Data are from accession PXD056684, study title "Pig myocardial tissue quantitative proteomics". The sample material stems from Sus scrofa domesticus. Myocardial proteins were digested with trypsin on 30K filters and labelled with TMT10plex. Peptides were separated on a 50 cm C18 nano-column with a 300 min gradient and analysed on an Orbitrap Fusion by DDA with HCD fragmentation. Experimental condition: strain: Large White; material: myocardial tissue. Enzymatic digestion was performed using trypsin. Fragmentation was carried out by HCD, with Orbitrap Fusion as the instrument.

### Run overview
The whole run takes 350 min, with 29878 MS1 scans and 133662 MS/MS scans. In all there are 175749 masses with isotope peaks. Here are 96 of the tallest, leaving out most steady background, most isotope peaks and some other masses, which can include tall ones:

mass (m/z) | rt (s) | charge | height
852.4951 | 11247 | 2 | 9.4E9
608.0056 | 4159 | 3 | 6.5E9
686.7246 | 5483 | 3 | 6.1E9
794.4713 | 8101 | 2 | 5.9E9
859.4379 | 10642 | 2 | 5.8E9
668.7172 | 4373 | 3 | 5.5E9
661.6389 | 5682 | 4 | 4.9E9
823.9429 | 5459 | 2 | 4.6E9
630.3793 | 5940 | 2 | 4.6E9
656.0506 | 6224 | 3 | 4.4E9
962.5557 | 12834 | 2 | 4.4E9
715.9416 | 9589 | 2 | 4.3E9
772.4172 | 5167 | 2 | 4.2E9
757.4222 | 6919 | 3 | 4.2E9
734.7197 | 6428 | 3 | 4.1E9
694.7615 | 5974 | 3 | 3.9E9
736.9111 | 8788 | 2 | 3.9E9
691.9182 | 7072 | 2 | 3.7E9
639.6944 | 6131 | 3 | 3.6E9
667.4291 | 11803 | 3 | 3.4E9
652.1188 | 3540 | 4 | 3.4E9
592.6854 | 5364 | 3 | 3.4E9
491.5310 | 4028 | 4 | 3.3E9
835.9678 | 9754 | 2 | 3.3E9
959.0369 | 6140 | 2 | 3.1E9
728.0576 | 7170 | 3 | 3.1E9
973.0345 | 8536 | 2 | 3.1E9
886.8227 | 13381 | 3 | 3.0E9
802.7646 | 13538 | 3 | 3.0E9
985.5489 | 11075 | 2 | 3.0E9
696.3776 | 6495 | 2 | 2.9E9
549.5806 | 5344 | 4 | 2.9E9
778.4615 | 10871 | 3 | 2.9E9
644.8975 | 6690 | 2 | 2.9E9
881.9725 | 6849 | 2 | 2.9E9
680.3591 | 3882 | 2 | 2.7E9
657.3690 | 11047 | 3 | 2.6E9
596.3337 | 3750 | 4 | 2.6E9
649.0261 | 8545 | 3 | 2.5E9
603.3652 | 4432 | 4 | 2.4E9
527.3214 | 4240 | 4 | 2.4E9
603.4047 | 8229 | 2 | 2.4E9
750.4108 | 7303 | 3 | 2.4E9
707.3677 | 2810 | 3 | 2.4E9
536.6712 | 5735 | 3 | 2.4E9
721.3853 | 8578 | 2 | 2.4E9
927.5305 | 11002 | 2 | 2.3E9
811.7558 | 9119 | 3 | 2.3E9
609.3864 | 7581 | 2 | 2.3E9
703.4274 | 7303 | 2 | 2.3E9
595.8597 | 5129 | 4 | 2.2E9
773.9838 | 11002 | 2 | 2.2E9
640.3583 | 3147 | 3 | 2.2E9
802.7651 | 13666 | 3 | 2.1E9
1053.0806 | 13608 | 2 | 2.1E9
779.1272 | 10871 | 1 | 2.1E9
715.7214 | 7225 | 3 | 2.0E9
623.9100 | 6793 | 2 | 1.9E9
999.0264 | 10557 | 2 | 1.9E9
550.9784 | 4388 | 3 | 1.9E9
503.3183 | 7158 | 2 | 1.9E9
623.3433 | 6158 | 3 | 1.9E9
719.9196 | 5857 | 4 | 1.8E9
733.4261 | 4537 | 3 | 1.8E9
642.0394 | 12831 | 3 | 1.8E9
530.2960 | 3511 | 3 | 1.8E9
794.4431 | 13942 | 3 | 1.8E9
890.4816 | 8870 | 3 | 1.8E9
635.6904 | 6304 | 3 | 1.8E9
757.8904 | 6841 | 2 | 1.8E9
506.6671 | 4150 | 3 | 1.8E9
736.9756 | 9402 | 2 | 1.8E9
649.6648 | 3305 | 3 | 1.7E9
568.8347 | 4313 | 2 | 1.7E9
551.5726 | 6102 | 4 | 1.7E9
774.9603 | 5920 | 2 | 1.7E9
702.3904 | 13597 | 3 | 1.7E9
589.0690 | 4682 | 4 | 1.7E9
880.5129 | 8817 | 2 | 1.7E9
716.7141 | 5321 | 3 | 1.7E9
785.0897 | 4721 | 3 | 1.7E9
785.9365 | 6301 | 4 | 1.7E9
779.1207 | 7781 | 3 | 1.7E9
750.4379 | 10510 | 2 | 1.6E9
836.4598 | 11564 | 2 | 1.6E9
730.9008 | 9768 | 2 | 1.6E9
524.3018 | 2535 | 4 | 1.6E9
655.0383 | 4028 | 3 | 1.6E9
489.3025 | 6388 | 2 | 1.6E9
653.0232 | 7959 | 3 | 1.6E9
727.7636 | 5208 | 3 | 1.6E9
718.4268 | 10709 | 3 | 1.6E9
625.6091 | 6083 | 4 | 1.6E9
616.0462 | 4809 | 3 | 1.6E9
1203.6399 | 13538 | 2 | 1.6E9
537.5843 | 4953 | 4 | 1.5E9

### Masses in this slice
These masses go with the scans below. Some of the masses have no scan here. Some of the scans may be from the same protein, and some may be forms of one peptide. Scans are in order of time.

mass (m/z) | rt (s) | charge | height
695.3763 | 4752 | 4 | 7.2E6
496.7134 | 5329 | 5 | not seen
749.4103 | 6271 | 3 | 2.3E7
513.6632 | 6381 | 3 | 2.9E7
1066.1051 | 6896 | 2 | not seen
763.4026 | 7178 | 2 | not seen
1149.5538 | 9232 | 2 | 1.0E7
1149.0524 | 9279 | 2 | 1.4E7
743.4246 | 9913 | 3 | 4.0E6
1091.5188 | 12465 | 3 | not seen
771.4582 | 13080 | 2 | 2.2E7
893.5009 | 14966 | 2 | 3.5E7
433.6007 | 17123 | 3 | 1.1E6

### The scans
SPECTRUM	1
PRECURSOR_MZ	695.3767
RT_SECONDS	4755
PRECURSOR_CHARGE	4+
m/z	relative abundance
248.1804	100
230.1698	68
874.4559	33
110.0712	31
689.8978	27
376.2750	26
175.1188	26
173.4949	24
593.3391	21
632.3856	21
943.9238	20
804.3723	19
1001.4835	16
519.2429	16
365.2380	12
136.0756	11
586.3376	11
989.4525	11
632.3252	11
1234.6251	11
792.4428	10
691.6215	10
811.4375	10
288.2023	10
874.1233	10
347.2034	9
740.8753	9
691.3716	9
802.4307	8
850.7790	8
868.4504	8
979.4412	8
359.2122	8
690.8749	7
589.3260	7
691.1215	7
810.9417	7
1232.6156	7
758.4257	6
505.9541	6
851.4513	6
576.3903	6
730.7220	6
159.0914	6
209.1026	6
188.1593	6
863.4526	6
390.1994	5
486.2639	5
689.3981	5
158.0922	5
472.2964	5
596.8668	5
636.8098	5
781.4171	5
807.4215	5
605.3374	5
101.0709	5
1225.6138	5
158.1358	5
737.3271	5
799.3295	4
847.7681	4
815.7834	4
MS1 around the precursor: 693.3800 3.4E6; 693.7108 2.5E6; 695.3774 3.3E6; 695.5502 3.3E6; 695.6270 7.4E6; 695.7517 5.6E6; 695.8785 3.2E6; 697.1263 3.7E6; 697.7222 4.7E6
Ranking:
1) (+229.16)-ELNWNDSK(+229.16)K(+229.16)EEELETAR	0.90
Peak assignments:
y(1)-NH3 158.0922
Imm-W 159.0914
y(1) 175.1188
intact tag 230.1698
y(3) 347.2034
b(1) 359.2122
b(2) 472.2964
b(3) 586.3376
y(5) 589.3260
y(11)+++ 593.3391
parent-H2O++++ 690.8749
parent-NH3++++ 691.1215
parent-NH3++++ isotope 691.3716
parent-NH3++++ 2nd isotope 691.6215
b(12)+++ 730.7220
y(16)+++ 807.4215
b(14)+++ 811.4375
b(5)-H2O 868.4504
b(6) 1001.4835

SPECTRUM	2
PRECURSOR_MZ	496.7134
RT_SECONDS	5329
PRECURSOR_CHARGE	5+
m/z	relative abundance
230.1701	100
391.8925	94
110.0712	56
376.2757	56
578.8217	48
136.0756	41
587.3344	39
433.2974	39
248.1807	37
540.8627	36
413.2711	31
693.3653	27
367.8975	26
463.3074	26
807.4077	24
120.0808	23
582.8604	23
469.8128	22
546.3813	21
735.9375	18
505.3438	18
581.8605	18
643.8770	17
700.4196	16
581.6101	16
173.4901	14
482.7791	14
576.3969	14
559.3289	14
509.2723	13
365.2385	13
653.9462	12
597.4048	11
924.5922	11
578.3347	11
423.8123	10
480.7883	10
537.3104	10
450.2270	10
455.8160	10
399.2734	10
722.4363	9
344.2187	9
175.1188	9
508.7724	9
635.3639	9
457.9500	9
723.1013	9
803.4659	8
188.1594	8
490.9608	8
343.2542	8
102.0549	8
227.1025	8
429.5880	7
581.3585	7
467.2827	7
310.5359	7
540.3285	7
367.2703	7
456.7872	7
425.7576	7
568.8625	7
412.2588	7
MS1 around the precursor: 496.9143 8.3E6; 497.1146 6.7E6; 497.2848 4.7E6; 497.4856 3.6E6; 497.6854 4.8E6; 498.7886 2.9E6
Ranking:
1) (+229.16)-AGIYLK(+229.16)RGM(+15.99)GVLGLLSK(+229.16)	0.20
2) (+229.16)-VPAILYYIK(+229.16)RNLNSK(+229.16)	0.05
More than one peptide fits the precursor and some of the fragments.
Peak assignments (best match):
Imm-Y 136.0756
intact tag 230.1701
y(5)-NH3++ 365.2385
y(1) 376.2757
y(2) 463.3074
y(3) 576.3969
y(9)++ 581.8605

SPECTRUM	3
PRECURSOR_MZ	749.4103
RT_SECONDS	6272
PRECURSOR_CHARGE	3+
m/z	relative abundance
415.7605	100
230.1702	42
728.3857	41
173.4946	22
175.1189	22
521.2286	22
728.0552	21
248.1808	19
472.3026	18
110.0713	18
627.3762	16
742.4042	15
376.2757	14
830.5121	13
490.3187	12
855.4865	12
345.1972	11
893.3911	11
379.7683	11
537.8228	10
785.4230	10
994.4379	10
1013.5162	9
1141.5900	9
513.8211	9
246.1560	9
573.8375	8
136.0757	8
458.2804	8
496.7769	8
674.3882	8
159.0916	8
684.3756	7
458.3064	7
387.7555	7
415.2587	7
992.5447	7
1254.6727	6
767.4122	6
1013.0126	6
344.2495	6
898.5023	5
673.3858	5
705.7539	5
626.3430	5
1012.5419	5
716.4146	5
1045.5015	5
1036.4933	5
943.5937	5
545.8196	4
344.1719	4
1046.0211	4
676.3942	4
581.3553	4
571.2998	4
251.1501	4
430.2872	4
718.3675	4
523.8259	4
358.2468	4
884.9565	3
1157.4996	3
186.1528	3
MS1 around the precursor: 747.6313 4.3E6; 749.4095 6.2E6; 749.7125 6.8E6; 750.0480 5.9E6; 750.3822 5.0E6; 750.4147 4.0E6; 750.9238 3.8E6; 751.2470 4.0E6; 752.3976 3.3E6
Ranking:
1) (+229.16)-DLPETLNELHLDHNK(+229.16)	0.99
Peak assignments:
Imm-H 110.0713
intact tag 230.1702
b(1) 345.1972
y(1) 376.2757
a(2) 430.2872
b(2) 458.2804
y(2) 490.3187
y(6)++ 496.7769
y(3) 627.3762
b(4) 684.3756
y(4) 742.4042
b(5)-H2O 767.4122
b(5) 785.4230
y(5) 855.4865
b(6) 898.5023
y(6) 992.5447
b(7) 1012.5419
b(8) 1141.5900
b(9) 1254.6727
Probably mixed in: (+229.16)-K(+229.16)GADIM(+15.99)YTGTVDC(+57.02)WR, charge 3, m/z 749.71; its peaks: y(1) 175.1189, y(3) 521.2286, b(4) 830.5121, y(7) 893.3911, b(5) 943.5937, y(8) 994.4379, y(9) 1157.4996

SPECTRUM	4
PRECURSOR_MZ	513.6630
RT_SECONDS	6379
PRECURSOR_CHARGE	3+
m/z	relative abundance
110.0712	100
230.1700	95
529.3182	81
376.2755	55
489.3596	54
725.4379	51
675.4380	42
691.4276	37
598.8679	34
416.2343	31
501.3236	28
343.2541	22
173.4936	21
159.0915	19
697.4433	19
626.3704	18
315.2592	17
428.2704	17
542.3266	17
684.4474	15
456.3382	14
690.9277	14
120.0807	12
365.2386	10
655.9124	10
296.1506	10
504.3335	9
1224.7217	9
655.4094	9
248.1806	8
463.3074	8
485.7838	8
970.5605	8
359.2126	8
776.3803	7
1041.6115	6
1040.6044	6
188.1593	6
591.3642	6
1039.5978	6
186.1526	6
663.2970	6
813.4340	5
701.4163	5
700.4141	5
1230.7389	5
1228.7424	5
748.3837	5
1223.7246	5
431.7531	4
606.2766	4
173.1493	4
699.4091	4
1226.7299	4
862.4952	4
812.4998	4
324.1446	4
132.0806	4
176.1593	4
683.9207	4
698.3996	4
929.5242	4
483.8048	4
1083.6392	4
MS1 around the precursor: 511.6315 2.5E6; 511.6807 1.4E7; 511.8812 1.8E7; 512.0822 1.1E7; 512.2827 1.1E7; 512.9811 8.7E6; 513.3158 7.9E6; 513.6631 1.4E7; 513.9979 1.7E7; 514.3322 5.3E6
Ranking:
1) (+229.16)-ILLQVEILNVR	0.25
Peak assignments:
intact tag 230.1700
a(1) 315.2592
b(1) 343.2541
b(2) 456.3382
y(8)++ 485.7838
y(4) 501.3236
y(9)++ 542.3266
y(10)++ 598.8679
y(6)-H2O 725.4379
y(8) 970.5605
y(9) 1083.6392
Probably mixed in: (+229.16)-EGIPVHWLK(+229.16), charge 3, m/z 512.98; its peaks: y(1) 376.2755, b(2) 416.2343, y(2) 489.3596, b(3) 529.3182, b(4) 626.3704, y(3) 675.4380, b(6) 862.4952

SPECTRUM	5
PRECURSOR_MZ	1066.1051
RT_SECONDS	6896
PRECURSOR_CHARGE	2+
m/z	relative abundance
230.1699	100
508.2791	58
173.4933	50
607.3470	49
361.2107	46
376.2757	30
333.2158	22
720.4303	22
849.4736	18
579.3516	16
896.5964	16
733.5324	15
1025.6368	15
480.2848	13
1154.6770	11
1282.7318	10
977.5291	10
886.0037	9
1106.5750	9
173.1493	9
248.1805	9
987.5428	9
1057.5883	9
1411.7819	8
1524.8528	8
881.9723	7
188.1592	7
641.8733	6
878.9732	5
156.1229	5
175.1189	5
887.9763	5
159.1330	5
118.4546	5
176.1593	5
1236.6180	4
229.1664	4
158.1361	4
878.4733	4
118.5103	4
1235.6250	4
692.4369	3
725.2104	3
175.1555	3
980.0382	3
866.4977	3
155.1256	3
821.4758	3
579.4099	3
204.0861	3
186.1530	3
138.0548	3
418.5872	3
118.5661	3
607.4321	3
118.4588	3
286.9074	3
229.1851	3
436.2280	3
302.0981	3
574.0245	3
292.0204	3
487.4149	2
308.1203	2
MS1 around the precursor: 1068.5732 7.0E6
Ranking:
1) (+229.16)-TLIPC(+57.02)YEEYK(+229.16)K(+229.16)	0.99
Peak assignments:
intact tag 230.1699
y(1) 376.2757
y(2) 733.5324
b(10)++ 878.4733
b(10)++ isotope 878.9732
y(3) 896.5964
b(6) 977.5291
y(4) 1025.6368
parent-NH3++ 1057.5883
b(7) 1106.5750
y(5) 1154.6770
b(8) 1235.6250
b(8) isotope 1236.6180

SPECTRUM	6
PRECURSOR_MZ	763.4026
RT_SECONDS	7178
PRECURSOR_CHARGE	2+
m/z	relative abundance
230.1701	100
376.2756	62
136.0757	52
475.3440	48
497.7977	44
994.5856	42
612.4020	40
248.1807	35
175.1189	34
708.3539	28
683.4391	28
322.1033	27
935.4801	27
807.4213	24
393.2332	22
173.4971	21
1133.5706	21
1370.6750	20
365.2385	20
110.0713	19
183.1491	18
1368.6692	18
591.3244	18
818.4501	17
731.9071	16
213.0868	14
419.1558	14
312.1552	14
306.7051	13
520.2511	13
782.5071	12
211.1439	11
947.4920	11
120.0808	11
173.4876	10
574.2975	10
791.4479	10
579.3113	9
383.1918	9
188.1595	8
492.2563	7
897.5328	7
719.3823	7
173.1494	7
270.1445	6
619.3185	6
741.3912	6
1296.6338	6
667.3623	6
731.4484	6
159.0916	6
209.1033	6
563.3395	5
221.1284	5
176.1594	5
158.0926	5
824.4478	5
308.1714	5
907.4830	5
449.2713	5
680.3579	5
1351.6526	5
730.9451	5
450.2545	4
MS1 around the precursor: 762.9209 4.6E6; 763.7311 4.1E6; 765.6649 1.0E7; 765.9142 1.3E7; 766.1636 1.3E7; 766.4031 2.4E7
Ranking:
1) (+229.16)-YWEVQPATFR	0.99
Peak assignments:
Imm-F 120.0808
Imm-Y 136.0757
y(1)-NH3 158.0926
Imm-W 159.0916
y(1) 175.1189
intact tag 230.1701
int. PAT 270.1445
a(1) 365.2385
b(1) 393.2332
y(5)-NH3 574.2975
b(2) 579.3113
y(5) 591.3244
a(3) 680.3579
b(3) 708.3539
y(6) 719.3823
b(4) 807.4213
y(7) 818.4501
a(5) 907.4830
b(5) 935.4801
y(8) 947.4920
y(9) 1133.5706

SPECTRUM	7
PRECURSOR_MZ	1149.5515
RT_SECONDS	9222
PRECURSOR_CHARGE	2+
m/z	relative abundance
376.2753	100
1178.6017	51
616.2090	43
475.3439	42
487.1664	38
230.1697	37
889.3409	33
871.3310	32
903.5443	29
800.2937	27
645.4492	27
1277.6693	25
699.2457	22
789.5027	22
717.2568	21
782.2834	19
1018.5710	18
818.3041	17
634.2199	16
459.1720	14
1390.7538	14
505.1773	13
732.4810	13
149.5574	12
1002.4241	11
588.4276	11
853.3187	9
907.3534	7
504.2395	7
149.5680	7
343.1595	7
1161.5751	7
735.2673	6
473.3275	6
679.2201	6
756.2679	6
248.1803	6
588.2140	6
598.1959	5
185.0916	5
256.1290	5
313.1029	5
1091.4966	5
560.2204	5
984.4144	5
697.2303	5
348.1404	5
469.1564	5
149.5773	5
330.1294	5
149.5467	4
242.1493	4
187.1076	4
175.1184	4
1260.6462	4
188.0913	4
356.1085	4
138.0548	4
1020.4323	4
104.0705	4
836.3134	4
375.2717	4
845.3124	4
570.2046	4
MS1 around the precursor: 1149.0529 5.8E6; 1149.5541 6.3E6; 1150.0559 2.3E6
Ranking: unassigned

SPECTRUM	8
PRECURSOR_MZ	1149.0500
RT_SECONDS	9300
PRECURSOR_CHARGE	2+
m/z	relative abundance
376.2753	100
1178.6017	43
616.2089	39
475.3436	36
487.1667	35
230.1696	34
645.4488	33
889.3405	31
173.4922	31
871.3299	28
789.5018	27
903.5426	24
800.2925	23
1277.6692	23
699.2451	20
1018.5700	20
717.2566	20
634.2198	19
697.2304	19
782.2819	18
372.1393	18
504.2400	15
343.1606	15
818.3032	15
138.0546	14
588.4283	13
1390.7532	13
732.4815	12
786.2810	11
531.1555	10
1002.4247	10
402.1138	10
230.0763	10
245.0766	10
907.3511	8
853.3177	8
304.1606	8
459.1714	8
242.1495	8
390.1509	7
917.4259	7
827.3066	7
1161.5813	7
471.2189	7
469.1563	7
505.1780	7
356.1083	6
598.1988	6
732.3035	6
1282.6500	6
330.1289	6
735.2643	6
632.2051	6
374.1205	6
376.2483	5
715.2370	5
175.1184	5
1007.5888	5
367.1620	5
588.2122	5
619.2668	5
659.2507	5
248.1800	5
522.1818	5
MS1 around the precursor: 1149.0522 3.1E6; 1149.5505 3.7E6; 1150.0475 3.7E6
Ranking:
1) (+229.16)-MSDNDDIEVESDADK(+229.16)R	0.35
Peak assignments:
y(1) 175.1184
intact tag 230.1696
b(6)-H2O 889.3405
b(6) 907.3511
b(7)-H2O 1002.4247
y(9) 1277.6692
y(10) 1390.7532

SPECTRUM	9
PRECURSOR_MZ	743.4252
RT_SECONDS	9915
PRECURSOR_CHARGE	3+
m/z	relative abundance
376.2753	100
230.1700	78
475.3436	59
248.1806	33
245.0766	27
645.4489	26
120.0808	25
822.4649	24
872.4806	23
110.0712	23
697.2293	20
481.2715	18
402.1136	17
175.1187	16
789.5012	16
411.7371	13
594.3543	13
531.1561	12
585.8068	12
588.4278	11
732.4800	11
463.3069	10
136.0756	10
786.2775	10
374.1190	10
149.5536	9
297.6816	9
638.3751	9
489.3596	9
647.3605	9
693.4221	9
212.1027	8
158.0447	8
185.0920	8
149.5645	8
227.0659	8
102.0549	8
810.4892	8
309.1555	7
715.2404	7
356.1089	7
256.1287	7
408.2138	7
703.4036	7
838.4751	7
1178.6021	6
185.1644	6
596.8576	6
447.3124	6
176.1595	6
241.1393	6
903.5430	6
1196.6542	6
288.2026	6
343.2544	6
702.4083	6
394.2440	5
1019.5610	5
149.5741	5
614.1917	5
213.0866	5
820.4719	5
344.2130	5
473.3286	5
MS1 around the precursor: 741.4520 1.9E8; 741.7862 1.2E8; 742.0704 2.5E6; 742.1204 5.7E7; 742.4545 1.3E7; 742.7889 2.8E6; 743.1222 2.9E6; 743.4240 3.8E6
Ranking:
1) (+229.16)-NHLVEIPPNLPSSLAELR	0.99
Peak assignments:
Imm-E 102.0549
Imm-H 110.0712
y(1) 175.1187
intact tag 230.1700
b(2)++ 241.1393
y(2) 288.2026
b(3)++ 297.6816
int. PPN 309.1555
b(1) 344.2130
b(5)++ 411.7371
b(2) 481.2715
b(3) 594.3543
y(12)++ 647.3605
b(4) 693.4221
b(5) 822.4649
y(8) 872.4806
y(11) 1196.6542

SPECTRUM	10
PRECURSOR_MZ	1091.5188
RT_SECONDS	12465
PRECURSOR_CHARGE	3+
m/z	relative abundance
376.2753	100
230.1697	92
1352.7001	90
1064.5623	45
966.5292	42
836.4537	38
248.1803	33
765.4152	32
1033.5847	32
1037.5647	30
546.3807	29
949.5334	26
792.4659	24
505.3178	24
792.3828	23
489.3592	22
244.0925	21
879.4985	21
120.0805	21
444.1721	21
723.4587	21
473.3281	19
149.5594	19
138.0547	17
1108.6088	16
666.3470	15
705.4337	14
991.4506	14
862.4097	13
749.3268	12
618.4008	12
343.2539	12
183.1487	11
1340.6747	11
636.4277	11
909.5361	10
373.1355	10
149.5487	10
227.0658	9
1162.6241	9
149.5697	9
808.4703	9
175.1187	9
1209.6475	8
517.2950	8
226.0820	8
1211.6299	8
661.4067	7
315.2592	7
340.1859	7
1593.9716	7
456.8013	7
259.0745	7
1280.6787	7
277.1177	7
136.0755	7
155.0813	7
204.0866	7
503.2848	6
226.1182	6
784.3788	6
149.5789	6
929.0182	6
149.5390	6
Ranking:
1) (+229.16)-NMNC(+57.02)IEM(+15.99)GGNPLENSGFEPGAFDGLK(+229.16)	0.90
Peak assignments:
Imm-F 120.0805
int. PGA 226.1182
intact tag 230.1697
int. PLE 340.1859
y(1) 376.2753
y(2) 489.3592
y(8)++ 517.2950
y(3) 546.3807
y(4) 661.4067
b(4) 749.3268
y(5) 808.4703
b(5) 862.4097
b(6) 991.4506
y(8) 1033.5847
y(9) 1162.6241

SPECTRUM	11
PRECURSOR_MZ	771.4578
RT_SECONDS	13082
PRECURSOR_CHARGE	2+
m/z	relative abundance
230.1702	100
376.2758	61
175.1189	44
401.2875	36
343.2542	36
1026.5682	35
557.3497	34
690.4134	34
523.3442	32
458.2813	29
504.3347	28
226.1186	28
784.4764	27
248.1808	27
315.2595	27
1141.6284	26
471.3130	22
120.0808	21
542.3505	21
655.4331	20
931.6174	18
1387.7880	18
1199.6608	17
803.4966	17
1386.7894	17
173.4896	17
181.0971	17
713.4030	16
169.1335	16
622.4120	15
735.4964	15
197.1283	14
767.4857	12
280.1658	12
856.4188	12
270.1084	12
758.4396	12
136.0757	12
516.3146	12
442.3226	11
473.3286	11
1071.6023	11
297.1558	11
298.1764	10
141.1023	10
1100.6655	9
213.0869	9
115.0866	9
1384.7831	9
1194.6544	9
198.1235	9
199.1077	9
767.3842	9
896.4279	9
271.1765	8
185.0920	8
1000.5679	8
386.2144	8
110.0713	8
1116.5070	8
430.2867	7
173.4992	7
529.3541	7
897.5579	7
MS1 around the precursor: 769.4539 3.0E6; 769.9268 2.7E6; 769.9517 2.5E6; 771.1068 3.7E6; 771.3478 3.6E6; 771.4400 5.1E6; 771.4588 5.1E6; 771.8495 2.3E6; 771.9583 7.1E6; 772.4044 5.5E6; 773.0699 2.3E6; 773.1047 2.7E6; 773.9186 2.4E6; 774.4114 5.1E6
Ranking:
1) (+229.16)-IQAIELEDLLR	0.99
Peak assignments:
y(1) 175.1189
intact tag 230.1702
y(2)-NH3 271.1765
a(1) 315.2595
b(1) 343.2542
y(3) 401.2875
b(2) 471.3130
y(4) 516.3146
b(3) 542.3505
b(4) 655.4331
y(6) 758.4396
b(5) 784.4764
b(6) 897.5579
y(8) 1000.5679
y(9) 1071.6023
b(8) 1141.6284
y(10) 1199.6608

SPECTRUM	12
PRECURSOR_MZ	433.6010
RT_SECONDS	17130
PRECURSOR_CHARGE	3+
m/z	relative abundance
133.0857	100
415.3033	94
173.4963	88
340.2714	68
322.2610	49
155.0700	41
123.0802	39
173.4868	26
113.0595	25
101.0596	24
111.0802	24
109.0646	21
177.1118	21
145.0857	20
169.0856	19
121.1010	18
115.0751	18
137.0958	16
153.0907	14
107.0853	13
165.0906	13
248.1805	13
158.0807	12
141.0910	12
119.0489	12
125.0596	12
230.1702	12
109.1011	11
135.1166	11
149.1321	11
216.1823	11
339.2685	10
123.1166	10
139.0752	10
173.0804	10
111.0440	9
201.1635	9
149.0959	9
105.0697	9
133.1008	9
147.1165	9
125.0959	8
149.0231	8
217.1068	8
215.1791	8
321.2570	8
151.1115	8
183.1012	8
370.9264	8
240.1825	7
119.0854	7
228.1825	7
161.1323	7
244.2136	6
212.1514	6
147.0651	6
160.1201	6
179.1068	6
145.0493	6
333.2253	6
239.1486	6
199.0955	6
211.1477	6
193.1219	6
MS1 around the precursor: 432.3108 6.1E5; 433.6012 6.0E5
Ranking: unassigned

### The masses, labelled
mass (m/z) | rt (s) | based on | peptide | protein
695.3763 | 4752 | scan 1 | (+229.16)-ELNWNDSK(+229.16)K(+229.16)EEELETAR | GPD2
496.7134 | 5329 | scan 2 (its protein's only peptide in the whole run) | (+229.16)-AGIYLK(+229.16)RGM(+15.99)GVLGLLSK(+229.16) (only a guess) | Protein FAM136A (A0A8D1UHR6), if the peptide is right (rests on one peptide)
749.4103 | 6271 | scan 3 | (+229.16)-DLPETLNELHLDHNK(+229.16) | Biglycan (A0A480XDR9)
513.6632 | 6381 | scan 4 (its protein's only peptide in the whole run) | (+229.16)-ILLQVEILNVR (only a guess) | SEZ6L2, if the peptide is right (rests on one peptide)
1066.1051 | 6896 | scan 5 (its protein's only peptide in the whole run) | (+229.16)-TLIPC(+57.02)YEEYK(+229.16)K(+229.16) | Integrin subunit alpha 9 (A0A8D1JHP4) (rests on one peptide)
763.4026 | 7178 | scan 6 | (+229.16)-YWEVQPATFR | Biglycan (A0A480XDR9)
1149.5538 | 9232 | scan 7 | unknown | -
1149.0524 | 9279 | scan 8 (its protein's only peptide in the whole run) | (+229.16)-MSDNDDIEVESDADK(+229.16)R (only a guess) | Protein max (A0A480WDB2), if the peptide is right (rests on one peptide)
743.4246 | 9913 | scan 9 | (+229.16)-NHLVEIPPNLPSSLAELR | Biglycan (A0A480XDR9)
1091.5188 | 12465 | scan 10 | (+229.16)-NMNC(+57.02)IEM(+15.99)GGNPLENSGFEPGAFDGLK(+229.16) | Biglycan (A0A480XDR9)
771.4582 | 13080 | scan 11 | (+229.16)-IQAIELEDLLR | Biglycan (A0A480XDR9)
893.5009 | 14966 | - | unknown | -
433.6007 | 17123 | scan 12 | unknown | -

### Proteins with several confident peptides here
- Scans 3, 6, 9, 10 and 11: 5 peptides of Biglycan (A0A480XDR9). These scans cover residues 216-233, 252-277, 294-319 and 412-421 of its 436 residues.